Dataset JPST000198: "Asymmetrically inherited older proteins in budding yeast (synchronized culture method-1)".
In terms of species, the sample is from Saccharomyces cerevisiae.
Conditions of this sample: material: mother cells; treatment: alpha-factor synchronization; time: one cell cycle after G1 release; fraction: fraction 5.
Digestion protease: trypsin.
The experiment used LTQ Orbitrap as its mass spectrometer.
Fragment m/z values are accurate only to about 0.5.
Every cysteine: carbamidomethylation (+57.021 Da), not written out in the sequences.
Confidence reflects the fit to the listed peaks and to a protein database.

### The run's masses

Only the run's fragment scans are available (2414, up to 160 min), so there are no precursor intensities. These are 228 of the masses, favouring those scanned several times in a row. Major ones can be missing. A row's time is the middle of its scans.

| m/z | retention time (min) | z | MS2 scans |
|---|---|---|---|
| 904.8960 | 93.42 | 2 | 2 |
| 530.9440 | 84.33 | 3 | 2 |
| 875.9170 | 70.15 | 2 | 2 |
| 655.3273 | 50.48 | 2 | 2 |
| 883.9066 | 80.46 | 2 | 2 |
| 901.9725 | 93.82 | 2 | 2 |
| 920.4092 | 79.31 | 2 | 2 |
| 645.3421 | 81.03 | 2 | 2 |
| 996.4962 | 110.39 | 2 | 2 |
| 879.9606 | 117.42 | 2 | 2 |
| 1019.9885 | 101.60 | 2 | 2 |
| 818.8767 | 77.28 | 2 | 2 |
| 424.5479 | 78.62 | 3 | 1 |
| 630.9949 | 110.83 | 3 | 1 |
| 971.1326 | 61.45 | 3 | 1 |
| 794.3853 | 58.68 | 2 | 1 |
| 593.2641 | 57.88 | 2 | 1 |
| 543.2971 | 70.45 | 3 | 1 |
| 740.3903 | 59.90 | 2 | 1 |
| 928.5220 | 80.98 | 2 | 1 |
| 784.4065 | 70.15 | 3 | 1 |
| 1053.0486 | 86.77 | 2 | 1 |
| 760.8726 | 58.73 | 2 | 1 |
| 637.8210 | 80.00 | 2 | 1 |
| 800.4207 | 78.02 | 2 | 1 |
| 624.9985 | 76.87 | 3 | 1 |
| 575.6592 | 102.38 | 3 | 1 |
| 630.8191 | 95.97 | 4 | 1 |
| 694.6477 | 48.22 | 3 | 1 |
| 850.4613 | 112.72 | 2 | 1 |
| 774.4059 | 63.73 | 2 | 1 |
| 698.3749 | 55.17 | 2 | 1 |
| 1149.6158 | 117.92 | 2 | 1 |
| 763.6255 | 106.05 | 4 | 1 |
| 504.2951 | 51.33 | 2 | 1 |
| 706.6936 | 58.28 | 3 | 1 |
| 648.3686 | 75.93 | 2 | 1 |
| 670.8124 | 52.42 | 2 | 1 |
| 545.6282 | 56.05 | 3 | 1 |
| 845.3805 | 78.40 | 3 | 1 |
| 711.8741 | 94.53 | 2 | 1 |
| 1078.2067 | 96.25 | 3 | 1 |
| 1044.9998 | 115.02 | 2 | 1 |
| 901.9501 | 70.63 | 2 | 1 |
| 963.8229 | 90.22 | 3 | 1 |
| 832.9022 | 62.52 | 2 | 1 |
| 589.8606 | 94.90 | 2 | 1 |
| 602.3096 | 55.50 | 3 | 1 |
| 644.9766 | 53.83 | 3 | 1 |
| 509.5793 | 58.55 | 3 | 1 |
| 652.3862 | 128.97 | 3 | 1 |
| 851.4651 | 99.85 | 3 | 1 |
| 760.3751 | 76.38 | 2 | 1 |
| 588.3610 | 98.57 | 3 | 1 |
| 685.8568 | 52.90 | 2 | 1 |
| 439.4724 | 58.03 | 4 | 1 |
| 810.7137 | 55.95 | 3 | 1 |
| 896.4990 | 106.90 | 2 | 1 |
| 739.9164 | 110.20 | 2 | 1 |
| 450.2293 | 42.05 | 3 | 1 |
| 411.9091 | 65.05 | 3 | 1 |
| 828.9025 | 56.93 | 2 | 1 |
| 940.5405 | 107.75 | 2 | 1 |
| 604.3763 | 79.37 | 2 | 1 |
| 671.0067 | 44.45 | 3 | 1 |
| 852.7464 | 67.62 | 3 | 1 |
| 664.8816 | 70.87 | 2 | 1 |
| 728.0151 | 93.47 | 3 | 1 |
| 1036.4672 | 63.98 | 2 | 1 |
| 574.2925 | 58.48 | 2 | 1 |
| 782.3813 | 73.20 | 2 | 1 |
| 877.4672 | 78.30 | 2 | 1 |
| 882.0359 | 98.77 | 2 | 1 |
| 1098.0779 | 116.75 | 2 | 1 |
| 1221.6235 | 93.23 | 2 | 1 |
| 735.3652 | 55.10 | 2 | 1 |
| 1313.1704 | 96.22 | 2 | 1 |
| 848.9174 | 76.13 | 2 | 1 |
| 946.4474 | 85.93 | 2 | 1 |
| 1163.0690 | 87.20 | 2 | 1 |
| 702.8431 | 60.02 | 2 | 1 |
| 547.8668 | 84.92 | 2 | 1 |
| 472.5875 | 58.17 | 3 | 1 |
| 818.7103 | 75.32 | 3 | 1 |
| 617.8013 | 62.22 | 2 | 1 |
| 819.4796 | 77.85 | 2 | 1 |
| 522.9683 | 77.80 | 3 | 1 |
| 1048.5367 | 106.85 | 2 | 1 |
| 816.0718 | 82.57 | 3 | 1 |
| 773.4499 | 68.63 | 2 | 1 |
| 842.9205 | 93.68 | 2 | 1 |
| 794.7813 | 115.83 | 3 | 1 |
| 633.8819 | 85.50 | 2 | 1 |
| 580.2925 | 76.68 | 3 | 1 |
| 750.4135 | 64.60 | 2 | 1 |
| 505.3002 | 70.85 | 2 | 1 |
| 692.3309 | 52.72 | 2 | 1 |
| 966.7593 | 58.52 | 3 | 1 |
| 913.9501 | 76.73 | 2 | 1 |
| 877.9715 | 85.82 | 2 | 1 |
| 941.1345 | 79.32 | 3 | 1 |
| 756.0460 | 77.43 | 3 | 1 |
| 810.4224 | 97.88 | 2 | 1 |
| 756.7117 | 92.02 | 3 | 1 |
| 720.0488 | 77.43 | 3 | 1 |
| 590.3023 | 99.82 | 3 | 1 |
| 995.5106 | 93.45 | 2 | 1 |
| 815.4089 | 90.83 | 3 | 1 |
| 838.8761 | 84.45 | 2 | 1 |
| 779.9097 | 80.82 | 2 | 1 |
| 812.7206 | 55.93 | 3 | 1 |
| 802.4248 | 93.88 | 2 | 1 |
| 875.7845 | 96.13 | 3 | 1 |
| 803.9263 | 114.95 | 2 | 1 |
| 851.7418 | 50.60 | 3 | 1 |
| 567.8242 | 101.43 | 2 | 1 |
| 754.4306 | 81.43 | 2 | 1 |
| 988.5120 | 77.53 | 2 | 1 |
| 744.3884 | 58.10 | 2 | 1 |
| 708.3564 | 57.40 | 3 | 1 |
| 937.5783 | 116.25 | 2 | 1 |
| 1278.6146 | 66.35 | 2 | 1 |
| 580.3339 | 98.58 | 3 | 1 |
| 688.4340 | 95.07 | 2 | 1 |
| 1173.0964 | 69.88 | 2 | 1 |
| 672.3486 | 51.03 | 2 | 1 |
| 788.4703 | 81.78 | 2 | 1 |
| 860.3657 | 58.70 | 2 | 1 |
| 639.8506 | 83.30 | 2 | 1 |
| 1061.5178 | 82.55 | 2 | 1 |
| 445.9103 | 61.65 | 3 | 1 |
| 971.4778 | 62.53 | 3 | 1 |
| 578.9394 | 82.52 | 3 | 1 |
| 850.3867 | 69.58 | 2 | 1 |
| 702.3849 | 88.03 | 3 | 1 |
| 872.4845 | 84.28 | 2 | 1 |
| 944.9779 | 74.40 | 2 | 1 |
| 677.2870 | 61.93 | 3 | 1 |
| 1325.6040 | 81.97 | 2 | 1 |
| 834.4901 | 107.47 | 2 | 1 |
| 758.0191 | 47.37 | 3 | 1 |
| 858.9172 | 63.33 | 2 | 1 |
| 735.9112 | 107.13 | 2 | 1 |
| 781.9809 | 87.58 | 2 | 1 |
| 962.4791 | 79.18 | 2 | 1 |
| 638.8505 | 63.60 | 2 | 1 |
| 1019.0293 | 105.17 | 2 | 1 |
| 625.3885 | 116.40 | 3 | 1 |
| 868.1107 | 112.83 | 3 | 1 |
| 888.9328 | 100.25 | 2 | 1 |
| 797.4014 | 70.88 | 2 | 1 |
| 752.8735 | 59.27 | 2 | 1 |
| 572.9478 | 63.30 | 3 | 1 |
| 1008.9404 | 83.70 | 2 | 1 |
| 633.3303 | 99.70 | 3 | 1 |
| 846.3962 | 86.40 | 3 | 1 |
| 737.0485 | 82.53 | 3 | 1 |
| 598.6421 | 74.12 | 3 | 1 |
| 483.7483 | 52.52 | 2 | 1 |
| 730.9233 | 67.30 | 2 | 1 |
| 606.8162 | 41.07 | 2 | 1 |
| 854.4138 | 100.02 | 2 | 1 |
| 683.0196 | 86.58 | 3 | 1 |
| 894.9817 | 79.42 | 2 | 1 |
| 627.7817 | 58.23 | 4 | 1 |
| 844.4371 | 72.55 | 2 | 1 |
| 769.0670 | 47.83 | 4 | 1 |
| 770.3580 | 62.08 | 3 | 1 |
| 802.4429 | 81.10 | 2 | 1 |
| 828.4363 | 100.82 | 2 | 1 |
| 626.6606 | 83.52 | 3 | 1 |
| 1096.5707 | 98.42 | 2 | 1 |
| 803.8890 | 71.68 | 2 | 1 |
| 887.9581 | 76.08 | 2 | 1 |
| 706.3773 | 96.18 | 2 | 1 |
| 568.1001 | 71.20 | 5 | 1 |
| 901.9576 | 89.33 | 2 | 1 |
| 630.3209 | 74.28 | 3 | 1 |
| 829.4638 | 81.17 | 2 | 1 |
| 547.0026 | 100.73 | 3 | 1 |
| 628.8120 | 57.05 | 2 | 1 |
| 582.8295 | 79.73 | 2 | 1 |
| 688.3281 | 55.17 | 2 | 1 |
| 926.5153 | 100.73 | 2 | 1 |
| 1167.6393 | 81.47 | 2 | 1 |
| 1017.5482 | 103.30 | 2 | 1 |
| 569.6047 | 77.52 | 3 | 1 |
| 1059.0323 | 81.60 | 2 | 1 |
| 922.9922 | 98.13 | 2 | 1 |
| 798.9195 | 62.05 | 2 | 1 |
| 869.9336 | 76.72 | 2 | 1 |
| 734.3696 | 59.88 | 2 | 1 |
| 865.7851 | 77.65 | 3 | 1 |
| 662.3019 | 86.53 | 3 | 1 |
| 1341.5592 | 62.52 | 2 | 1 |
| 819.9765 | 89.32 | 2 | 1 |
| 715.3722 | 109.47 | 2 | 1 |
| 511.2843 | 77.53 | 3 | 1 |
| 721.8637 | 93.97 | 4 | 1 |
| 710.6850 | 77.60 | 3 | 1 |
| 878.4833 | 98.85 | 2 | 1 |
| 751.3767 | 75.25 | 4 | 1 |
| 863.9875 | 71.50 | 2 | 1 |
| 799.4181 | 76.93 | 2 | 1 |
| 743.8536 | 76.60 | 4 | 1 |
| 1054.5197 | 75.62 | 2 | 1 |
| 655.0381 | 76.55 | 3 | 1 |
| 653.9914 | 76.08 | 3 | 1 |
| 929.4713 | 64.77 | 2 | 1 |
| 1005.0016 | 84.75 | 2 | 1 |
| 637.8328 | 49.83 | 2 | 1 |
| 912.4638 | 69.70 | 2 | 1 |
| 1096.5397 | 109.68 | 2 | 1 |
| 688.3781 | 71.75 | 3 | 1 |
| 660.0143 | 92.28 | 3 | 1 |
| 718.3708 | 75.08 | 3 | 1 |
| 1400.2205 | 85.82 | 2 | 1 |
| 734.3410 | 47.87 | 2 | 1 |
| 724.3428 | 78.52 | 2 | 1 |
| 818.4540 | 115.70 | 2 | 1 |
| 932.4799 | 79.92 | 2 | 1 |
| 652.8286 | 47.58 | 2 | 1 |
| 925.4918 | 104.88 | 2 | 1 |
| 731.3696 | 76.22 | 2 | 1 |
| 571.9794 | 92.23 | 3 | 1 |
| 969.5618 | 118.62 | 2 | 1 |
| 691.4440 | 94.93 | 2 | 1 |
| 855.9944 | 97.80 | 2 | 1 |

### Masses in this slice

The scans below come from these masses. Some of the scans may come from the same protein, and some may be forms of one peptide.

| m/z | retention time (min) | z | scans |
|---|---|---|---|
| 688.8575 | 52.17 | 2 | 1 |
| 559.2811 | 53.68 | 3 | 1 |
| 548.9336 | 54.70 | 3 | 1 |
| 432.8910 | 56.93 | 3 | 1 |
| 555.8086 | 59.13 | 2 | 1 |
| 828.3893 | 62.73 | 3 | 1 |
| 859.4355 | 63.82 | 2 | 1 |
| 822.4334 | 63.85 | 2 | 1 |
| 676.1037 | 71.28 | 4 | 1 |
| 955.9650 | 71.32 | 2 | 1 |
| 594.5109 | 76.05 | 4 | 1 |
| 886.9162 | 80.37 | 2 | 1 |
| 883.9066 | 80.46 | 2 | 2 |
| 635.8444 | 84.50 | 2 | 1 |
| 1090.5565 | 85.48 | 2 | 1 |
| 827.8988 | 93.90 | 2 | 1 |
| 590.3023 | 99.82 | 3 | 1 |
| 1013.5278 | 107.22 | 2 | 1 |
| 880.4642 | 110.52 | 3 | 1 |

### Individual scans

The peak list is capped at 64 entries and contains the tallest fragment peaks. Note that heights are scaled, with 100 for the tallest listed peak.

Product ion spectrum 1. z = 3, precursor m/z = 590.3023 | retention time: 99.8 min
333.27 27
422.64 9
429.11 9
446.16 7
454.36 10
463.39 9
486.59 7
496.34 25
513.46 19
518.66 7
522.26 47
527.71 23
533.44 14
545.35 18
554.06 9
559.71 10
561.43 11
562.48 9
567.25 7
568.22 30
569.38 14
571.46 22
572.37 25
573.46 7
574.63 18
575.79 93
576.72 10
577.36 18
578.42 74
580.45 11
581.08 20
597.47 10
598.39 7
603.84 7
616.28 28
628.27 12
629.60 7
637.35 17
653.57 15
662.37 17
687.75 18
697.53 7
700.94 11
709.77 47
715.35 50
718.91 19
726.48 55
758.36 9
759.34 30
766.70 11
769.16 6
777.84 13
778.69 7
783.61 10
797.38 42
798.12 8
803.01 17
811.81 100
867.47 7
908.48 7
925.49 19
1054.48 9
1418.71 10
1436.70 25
Best candidate: QFAVVAVEQAETYWK (firm)
Peak assignments:
y2: 333.27
b8++: 422.64
b4: 446.16
y7-H2O++: 454.36
y7++: 463.39
y3: 496.34
b10-H2O++: 513.46
b10++: 522.26
y8++: 527.71
b5: 545.35
y9++: 577.36
y4: 597.47
y10-H2O++: 603.84
b6: 616.28
b12++: 637.35
y11++: 662.37
b7-H2O: 697.53
b13-H2O++: 709.77
b7: 715.35
b13++: 718.91
y5: 726.48
y6: 797.38
b14-H2O++: 803.01
b14++: 811.81
y7-NH3: 908.48
y7: 925.49
y8: 1054.48
b13-H2O: 1418.71
b13: 1436.70

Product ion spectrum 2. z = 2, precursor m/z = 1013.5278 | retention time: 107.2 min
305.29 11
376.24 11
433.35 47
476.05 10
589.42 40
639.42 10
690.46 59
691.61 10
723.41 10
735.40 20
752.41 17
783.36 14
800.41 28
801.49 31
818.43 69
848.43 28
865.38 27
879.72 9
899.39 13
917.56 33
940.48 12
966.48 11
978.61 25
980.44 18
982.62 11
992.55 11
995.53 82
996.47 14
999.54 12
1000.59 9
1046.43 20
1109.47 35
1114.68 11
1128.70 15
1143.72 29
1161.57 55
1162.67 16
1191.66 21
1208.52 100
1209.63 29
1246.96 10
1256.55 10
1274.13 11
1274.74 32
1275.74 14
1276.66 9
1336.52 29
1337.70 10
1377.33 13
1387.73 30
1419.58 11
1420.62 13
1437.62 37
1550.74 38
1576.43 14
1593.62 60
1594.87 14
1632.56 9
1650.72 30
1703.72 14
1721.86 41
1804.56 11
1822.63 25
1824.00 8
Best candidate: YNVVYIIDEVQTGVGATGK (firm)
Peak assignments:
y3: 305.29
y4: 376.24
y5: 433.35
b4: 476.05
y7: 589.42
b5: 639.42
y8: 690.46
y8 13C: 691.61
b6-NH3: 735.40
b6: 752.41
y9-H2O: 800.41
y9: 818.43
b7-NH3: 848.43
b7: 865.38
y10-H2O: 899.39
y10: 917.56
b8: 980.44
y11: 1046.43
b9: 1109.47
y12: 1161.57
y12 13C: 1162.67
b10-NH3: 1191.66
b10: 1208.52
b10 13C: 1209.63
y13-H2O: 1256.55
y13: 1274.74
y13 13C: 1275.74
b11: 1336.52
b11 13C: 1337.70
y14: 1387.73
b12-H2O: 1419.58
b12-NH3: 1420.62
b12: 1437.62
y15: 1550.74
b14: 1593.62
b15: 1650.72
b16-H2O: 1703.72
b16: 1721.86

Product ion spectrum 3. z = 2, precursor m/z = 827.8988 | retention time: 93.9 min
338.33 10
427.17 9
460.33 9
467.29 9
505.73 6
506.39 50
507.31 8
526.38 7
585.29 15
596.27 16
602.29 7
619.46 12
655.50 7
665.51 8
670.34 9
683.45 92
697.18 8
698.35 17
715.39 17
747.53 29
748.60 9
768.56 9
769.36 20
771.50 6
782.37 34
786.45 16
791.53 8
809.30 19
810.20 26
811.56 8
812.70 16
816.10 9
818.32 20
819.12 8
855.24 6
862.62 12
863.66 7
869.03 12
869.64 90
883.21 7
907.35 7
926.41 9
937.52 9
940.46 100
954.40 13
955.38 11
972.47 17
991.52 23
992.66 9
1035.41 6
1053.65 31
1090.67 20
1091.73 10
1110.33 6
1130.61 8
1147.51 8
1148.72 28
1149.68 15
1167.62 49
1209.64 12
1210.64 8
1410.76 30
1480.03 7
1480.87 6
Best candidate: IMGWNLASVSEEYR (firm)
Peak assignments:
y2: 338.33
a4: 460.33
y3: 467.29
b5-NH3: 585.29
y4: 596.27
b5: 602.29
y5: 683.45
b6-NH3: 698.35
b6: 715.39
b7-NH3: 769.36
y13++: 771.50
y6: 782.37
b7: 786.45
y7: 869.64
y8: 940.46
b9: 972.47
y9-H2O: 1035.41
y9: 1053.65
y10: 1167.62
y12: 1410.76

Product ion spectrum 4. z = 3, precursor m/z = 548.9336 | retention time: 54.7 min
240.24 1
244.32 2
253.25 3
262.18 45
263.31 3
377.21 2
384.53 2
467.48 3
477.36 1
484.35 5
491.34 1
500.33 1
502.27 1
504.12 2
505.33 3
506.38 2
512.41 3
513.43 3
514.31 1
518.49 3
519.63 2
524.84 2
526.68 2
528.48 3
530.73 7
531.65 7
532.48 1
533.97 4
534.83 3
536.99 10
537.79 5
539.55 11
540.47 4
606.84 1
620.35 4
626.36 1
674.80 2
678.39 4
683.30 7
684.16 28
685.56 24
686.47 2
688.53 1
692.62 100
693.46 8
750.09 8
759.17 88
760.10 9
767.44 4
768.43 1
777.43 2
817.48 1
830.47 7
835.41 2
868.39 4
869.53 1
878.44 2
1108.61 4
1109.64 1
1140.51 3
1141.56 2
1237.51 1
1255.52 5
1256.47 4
Best candidate: KFGTDEVTFDKDSR (firm)
Peak assignments:
y4++: 253.25
y2: 262.18
y3: 377.21
y8++: 484.35
y4: 505.33
b9++: 513.43
y5: 620.35
b6: 678.39
y12++: 685.56
b12++: 692.62
y13-H2O++: 750.09
y13++: 759.17
y6: 767.44
y6 13C: 768.43
b7: 777.43
y7: 868.39
y7 13C: 869.53
b8: 878.44
b10: 1140.51
b10 13C: 1141.56

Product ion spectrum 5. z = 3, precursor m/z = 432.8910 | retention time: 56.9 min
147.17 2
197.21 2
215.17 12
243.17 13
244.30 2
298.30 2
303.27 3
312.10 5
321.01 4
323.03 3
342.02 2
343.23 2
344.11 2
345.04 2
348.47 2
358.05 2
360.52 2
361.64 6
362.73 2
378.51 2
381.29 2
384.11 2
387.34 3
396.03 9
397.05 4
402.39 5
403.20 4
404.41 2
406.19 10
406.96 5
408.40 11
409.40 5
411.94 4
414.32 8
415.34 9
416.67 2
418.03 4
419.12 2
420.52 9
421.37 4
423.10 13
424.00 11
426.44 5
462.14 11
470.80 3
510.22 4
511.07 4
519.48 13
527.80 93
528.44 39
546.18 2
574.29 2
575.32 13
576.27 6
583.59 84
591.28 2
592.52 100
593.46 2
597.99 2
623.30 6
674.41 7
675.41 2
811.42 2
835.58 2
Best candidate: IENEHVIWEK (firm)
Peak assignments:
a2: 215.17
b2: 243.17
b5++: 312.10
b6++: 361.64
y6++: 406.19
y7++: 470.80
y8++: 527.80
y4: 575.32
y4 13C: 576.27
y9++: 592.52
b5: 623.30
y5: 674.41
y5 13C: 675.41
y6: 811.42

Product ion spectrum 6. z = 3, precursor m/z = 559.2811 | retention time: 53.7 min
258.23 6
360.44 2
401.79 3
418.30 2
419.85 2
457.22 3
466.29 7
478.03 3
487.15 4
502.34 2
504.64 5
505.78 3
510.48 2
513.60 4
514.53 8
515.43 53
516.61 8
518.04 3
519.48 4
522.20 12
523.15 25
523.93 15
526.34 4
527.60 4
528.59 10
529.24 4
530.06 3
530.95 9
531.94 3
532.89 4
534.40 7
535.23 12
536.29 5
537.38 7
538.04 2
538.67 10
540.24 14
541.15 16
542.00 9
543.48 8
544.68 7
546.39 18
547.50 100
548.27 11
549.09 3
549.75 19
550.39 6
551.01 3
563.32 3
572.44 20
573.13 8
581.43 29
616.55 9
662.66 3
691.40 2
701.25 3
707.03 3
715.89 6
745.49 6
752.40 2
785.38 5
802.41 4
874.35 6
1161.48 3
Best candidate: QKFDSPVEETPATAR (firm)
Peak assignments:
b7++: 401.79
y4: 418.30
b8++: 466.29
y5: 515.43
y5 13C: 516.61
b9-NH3++ or b9-H2O++: 522.20
b9++: 530.95
b10-H2O++: 572.44
b10++: 581.43
y6: 616.55
b13++: 715.89
y7: 745.49
b7: 802.41
y8: 874.35
b10: 1161.48

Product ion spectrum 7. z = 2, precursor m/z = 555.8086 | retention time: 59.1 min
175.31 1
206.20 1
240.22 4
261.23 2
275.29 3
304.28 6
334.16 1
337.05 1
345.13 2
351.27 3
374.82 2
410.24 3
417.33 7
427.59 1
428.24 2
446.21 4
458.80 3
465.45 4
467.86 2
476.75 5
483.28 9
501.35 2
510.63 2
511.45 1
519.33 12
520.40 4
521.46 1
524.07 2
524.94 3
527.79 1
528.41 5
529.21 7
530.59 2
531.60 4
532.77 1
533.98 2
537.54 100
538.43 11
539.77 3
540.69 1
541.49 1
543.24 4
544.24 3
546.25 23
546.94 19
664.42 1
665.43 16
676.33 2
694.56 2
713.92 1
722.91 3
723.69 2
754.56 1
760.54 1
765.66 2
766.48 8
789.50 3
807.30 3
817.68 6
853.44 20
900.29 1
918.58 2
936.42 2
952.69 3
Best candidate: GTVSTLEIER[Label:13C(6)] (firm)
Peak assignments:
b3-H2O: 240.22
b5-H2O: 428.24
b5: 446.21
y8++: 476.75
prec-H2O++: 546.94
y5: 665.43
y6: 766.48
y7: 853.44
y8: 952.69

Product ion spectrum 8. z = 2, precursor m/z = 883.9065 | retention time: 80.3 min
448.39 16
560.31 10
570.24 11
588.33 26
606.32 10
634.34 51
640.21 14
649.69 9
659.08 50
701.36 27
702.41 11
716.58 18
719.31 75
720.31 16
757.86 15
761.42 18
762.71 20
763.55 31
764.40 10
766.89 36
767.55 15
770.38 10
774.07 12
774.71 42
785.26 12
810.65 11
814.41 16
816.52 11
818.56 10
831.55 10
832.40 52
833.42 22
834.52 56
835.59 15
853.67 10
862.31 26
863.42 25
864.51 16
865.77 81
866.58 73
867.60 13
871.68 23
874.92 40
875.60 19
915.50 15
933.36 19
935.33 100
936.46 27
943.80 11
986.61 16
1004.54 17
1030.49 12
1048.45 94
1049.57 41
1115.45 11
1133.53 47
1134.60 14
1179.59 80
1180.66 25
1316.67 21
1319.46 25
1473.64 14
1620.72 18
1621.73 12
Best candidate: SFTDHMLTAEWTAEK (firm)
Peak assignments:
y4: 448.39
a5: 560.31
b5-H2O: 570.24
b5: 588.33
y5: 634.34
y11++: 659.08
b6-H2O: 701.36
b6-H2O 13C: 702.41
y12++: 716.58
b6: 719.31
b6 13C: 720.31
y6: 763.55
y6 13C: 764.40
y13++: 766.89
b7-H2O: 814.41
b7: 832.40
b7 13C: 833.42
y7: 834.52
y7 13C: 835.59
prec-H2O++: 874.92
b8-H2O: 915.50
b8: 933.36
y8: 935.33
y8 13C: 936.46
b9-H2O: 986.61
b9: 1004.54
y9-H2O: 1030.49
y9: 1048.45
y9 13C: 1049.57
b10-H2O: 1115.45
b10: 1133.53
b10 13C: 1134.60
y10: 1179.59
y10 13C: 1180.66
y11: 1316.67
b11: 1319.46
b13-H2O: 1473.64
b14: 1620.72
b14 13C: 1621.73

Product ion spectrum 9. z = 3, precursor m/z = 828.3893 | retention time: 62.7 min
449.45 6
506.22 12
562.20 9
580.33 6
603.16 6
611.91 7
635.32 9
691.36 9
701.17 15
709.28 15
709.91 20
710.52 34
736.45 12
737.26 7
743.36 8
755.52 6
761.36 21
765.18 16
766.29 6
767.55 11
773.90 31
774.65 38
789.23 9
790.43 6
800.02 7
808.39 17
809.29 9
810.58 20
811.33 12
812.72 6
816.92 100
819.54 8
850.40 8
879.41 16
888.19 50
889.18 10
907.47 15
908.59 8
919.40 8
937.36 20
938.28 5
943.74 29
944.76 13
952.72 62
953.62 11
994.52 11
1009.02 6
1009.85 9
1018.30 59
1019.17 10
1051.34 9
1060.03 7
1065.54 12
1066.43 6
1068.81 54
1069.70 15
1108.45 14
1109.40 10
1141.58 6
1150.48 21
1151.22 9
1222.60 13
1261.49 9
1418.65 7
Best candidate: SPYTMEVEKPVNGGSGNTEMVTR (firm)
Peak assignments:
y4: 506.22
b5-H2O: 562.20
b5: 580.33
y12++: 611.91
y5: 635.32
b6-H2O: 691.36
b6: 709.28
y14++: 709.91
y6: 736.45
y6 13C: 737.26
y15++: 773.90
b15++: 789.23
b7: 808.39
b7 13C: 809.29
y7: 850.40
y17++: 888.19
y8: 907.47
y8 13C: 908.59
b8-H2O: 919.40
b8: 937.36
b8 13C: 938.28
y18++: 952.72
y9: 994.52
y19-H2O++: 1009.02
y19++: 1018.30
b9: 1065.54
b9 13C: 1066.43
y20++: 1068.81
y11: 1108.45
y11 13C: 1109.40
y21++: 1150.48
y12: 1222.60
b11: 1261.49
y14: 1418.65

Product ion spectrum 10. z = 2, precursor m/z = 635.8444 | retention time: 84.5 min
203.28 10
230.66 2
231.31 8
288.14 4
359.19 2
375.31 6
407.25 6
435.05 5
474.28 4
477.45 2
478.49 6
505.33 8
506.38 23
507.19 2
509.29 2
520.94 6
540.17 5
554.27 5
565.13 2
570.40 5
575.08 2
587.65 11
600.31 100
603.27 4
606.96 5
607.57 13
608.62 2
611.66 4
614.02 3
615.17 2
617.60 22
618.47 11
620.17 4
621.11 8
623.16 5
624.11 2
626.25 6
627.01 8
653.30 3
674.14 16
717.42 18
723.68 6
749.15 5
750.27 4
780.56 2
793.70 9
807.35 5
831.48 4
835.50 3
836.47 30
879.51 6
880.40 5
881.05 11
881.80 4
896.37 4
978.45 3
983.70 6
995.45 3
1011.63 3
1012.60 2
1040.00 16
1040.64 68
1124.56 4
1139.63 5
Best candidate: MVGFLNEVVEK[Label:13C(6)] (firm)
Peak assignments:
a2: 203.28
b2: 231.31
b3: 288.14
a4: 407.25
prec-H2O++: 627.01
y7: 836.47
y8: 983.70
y9: 1040.64
y10: 1139.63

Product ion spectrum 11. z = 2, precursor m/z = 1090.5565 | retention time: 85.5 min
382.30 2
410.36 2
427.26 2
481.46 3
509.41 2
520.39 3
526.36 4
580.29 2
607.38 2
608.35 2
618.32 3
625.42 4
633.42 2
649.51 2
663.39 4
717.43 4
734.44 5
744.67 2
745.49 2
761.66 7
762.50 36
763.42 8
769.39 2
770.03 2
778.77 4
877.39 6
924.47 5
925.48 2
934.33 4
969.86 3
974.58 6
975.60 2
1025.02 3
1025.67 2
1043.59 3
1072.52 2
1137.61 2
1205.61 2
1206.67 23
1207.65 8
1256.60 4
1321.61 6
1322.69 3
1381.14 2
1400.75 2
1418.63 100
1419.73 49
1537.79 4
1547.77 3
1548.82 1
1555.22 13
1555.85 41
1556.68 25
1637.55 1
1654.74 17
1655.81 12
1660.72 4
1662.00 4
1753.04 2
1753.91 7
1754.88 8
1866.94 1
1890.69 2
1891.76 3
Best candidate: GGQAIVVHPDYLYGAITEDR[Label:13C(6)] (firm)
Peak assignments:
b5: 427.26
b7-H2O: 607.38
b7: 625.42
a8: 734.44
b8: 762.50
b8 13C: 763.42
y15++: 877.39
b10: 974.58
b10 13C: 975.60
y9: 1043.59
b11: 1137.61
y10: 1206.67
y10 13C: 1207.65
y11: 1321.61
y11 13C: 1322.69
y12-H2O: 1400.75
y12: 1418.63
y12 13C: 1419.73
y13-H2O: 1537.79
y13: 1555.85
y13 13C: 1556.68
y14 or b16: 1654.74
y15: 1753.91
y15 13C: 1754.88

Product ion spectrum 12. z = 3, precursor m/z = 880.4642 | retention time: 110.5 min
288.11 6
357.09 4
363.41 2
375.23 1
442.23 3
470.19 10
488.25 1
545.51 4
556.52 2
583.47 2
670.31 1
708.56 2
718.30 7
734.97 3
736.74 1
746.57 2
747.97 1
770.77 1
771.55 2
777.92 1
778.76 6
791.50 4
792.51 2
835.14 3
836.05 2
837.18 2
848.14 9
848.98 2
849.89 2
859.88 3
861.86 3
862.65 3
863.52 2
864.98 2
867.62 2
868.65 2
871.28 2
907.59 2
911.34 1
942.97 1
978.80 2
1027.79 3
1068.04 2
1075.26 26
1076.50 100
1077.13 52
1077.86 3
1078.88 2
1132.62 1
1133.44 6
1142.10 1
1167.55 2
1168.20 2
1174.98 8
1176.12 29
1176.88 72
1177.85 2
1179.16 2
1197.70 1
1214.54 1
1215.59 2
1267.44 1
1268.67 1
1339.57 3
Best candidate: TWSIPVAALIIEPIQSEGGDNHASK[Label:13C(6)] (good)
Peak assignments:
b2: 288.11
b3-H2O: 357.09
b4-H2O or b9++: 470.19
y21+++: 718.30
y8: 791.50
y8 13C: 792.51
y17++: 907.59
y21++: 1076.50
y22++: 1133.44
y23++: 1176.88

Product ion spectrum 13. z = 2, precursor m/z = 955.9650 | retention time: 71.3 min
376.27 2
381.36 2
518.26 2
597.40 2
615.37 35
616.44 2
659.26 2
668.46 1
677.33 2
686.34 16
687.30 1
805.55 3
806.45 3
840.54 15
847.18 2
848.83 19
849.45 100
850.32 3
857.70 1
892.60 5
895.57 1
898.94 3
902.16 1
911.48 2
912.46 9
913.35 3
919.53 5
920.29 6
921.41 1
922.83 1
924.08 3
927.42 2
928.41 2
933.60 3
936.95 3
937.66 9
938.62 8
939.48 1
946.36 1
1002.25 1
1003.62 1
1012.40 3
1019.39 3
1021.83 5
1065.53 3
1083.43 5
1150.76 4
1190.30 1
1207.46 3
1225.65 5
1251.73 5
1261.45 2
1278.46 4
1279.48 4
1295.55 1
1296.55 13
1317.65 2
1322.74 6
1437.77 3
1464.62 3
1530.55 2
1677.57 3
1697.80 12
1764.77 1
Best candidate: no peptide assigned

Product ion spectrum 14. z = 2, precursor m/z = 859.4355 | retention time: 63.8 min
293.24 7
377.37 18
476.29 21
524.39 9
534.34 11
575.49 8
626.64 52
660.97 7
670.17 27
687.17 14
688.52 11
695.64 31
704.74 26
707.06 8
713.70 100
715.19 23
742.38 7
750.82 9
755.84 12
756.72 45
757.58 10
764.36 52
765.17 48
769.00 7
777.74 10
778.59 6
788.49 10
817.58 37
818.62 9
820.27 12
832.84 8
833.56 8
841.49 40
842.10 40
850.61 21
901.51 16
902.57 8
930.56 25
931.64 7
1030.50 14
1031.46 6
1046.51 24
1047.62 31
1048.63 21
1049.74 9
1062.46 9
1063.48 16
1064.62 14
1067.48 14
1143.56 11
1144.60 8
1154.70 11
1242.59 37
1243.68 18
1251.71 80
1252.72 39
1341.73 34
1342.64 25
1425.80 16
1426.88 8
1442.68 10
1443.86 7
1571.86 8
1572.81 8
Best candidate: YESSPSHIELVVTEK (firm)
Peak assignments:
b2: 293.24
y3: 377.37
y4: 476.29
y9++: 534.34
y5: 575.49
y11++: 626.64
y12-H2O++: 660.97
y12++: 670.17
y6: 688.52
y13++: 713.70
y14-H2O++: 769.00
y7: 817.58
y7 13C: 818.62
prec-H2O++: 850.61
b8: 901.51
b8 13C: 902.57
y8: 930.56
y8 13C: 931.64
b9: 1030.50
b9 13C: 1031.46
y9: 1067.48
b10: 1143.56
b10 13C: 1144.60
y10: 1154.70
b11: 1242.59
b11 13C: 1243.68
y11: 1251.71
y11 13C: 1252.72
b12: 1341.73
b12 13C: 1342.64
y13: 1425.80
y13 13C: 1426.88
b13: 1442.68
b13 13C: 1443.86
b14: 1571.86
b14 13C: 1572.81

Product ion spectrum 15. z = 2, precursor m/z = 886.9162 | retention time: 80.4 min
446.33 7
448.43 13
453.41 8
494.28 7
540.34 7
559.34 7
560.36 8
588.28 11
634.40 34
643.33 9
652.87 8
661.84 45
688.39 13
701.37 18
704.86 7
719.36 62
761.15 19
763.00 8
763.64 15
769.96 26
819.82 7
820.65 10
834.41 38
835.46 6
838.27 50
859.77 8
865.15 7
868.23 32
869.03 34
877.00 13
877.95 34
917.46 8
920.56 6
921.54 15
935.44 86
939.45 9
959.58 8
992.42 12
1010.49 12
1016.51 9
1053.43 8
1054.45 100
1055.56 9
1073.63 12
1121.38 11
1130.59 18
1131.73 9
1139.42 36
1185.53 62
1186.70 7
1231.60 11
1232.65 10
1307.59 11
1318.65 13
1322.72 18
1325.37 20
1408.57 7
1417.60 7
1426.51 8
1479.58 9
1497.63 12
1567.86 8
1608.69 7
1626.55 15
Best candidate: unknown

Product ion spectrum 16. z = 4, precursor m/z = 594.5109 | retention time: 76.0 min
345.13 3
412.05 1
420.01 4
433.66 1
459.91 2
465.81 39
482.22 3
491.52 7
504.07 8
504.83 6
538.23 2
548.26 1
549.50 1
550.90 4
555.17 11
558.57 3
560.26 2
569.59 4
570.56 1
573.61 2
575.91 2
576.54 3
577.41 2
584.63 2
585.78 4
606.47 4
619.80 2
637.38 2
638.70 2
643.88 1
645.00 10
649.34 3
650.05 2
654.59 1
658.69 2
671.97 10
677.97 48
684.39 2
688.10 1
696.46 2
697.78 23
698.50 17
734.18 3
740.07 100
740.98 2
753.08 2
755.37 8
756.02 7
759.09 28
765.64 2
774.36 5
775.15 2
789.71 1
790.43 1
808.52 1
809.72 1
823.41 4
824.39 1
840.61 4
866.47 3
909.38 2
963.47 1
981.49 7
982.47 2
Best candidate: TGWVDHGIDPCESISDHMYR (firm)
Peak assignments:
b3: 345.13
y11+++: 465.81
y12+++: 504.07
y16+++: 645.00
y10++: 649.34
y17-H2O+++ or y17-NH3+++: 671.97
y17+++: 677.97
y11++: 697.78
y18+++: 740.07
y12++: 755.37
y19+++: 759.09
y14++: 840.61
b8: 866.47
b9: 981.49
b9 13C: 982.47

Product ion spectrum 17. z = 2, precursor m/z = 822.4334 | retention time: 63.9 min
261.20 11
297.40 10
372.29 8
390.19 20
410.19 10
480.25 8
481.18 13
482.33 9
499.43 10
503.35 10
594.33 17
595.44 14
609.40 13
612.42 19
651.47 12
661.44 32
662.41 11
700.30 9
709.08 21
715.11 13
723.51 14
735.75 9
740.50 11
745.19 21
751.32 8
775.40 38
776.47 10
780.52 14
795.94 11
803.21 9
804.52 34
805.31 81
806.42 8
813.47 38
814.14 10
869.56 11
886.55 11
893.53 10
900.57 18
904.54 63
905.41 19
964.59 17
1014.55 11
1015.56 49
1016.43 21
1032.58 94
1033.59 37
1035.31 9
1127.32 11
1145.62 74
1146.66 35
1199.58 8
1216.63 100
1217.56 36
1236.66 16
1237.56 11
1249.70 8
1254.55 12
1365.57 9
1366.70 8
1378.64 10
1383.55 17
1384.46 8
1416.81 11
Best candidate: INSIAIQENGTIEGGK (firm)
Peak assignments:
y3: 261.20
y4-H2O: 372.29
y4: 390.19
b4-H2O: 410.19
b5: 499.43
y5: 503.35
b6-H2O: 594.33
b6: 612.42
y7: 661.44
y7 13C: 662.41
y14++: 709.08
b7-NH3: 723.51
b7: 740.50
y8: 775.40
y8 13C: 776.47
prec-H2O++: 813.47
b8: 869.56
y9: 904.54
y9 13C: 905.41
y10-H2O: 1014.55
y10: 1032.58
y10 13C: 1033.59
y11: 1145.62
y11 13C: 1146.66
y12-NH3: 1199.58
y12: 1216.63
y12 13C: 1217.56
b12-H2O: 1236.66
b12-H2O 13C: 1237.56
y14: 1416.81

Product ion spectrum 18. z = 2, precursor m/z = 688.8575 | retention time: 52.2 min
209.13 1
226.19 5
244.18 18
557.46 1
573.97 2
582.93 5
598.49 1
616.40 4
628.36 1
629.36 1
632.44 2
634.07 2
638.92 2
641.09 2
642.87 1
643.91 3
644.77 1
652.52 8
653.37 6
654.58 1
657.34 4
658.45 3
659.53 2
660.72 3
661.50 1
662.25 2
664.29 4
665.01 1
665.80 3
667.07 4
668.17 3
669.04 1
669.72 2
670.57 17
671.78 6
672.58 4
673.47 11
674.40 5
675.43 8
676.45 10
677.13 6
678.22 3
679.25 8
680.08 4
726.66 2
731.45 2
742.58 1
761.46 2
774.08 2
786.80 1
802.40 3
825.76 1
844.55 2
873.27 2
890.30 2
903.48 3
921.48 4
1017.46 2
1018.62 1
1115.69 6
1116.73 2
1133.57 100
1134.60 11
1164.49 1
Best candidate: LVFNTADEKDPK (firm)
Peak assignments:
y2-H2O: 226.19
y2: 244.18
y10++: 582.93
y5: 616.40
y11++: 632.44
y6: 731.45
y7: 802.40
y8: 903.48
b10-H2O: 1115.69
b10-H2O 13C: 1116.73
b10: 1133.57
b10 13C: 1134.60

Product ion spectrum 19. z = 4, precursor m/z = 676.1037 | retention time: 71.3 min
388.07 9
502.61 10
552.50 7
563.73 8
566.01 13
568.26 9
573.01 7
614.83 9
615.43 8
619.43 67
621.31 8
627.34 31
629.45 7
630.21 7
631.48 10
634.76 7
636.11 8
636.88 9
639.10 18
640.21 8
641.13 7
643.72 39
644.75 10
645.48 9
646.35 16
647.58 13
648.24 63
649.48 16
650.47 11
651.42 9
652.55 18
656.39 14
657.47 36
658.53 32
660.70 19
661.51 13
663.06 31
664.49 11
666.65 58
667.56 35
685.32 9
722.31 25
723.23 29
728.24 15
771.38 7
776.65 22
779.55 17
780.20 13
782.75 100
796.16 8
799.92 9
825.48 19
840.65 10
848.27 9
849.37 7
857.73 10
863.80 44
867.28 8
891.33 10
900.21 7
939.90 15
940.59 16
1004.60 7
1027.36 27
Best candidate: IN[Deamidated]KYESSPSHIELVVTEKEEAVAK (fair)
Peak assignments:
y4 or y7++: 388.07
y10++: 552.50
b10++: 573.01
y17+++: 627.34
b17+++: 643.72
y6: 646.35
y14++: 779.55
y21+++: 782.75
b14++: 799.92
y15++: 848.27
y23+++: 863.80
b16++: 900.21
y9: 1004.60
y19++: 1027.36

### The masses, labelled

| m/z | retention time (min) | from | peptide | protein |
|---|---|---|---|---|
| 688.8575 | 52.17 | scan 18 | LVFNTADEKDPK | NOP9 |
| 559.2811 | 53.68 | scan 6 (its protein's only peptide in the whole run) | QKFDSPVEETPATAR | FIP1 (rests on one peptide) |
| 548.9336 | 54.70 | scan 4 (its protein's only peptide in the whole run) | KFGTDEVTFDKDSR | RRP17 (rests on one peptide) |
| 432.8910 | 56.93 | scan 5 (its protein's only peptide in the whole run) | IENEHVIWEK | LSM8 (rests on one peptide) |
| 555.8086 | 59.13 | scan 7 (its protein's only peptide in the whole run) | GTVSTLEIER[Label:13C(6)] | BIM1 (rests on one peptide) |
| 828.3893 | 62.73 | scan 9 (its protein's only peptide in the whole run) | SPYTMEVEKPVNGGSGNTEMVTR | YML079W (rests on one peptide) |
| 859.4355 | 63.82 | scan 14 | YESSPSHIELVVTEK | RPL17A (or a close relative) |
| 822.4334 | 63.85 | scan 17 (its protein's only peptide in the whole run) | INSIAIQENGTIEGGK | LYS2 (rests on one peptide) |
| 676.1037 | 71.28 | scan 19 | IN[Deamidated]KYESSPSHIELVVTEKEEAVAK (uncertain) | RPL17A (or a close relative), if the peptide is right |
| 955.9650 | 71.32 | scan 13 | unlabelled | - |
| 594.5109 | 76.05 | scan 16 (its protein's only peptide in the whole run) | TGWVDHGIDPCESISDHMYR | YGK1 (rests on one peptide) |
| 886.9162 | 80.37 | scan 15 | unlabelled | - |
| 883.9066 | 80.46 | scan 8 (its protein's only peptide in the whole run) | SFTDHMLTAEWTAEK | BAT2 (rests on one peptide) |
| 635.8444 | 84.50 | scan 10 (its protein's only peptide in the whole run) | MVGFLNEVVEK[Label:13C(6)] | STV1 (rests on one peptide) |
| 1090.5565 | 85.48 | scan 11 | GGQAIVVHPDYLYGAITEDR[Label:13C(6)] | FAS2 |
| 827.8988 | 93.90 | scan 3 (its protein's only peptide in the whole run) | IMGWNLASVSEEYR | OCA1 (rests on one peptide) |
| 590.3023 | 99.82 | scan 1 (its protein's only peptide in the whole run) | QFAVVAVEQAETYWK | YPL225W (rests on one peptide) |
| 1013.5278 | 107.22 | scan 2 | YNVVYIIDEVQTGVGATGK | UGA1 |
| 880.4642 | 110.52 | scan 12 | TWSIPVAALIIEPIQSEGGDNHASK[Label:13C(6)] | UGA1 |

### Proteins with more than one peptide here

- Scans 2 and 12: 2 peptides of 4-aminobutyrate aminotransferase (UGA1, P17649). These scans cover residues 251-275 and 288-306 of its 471 residues.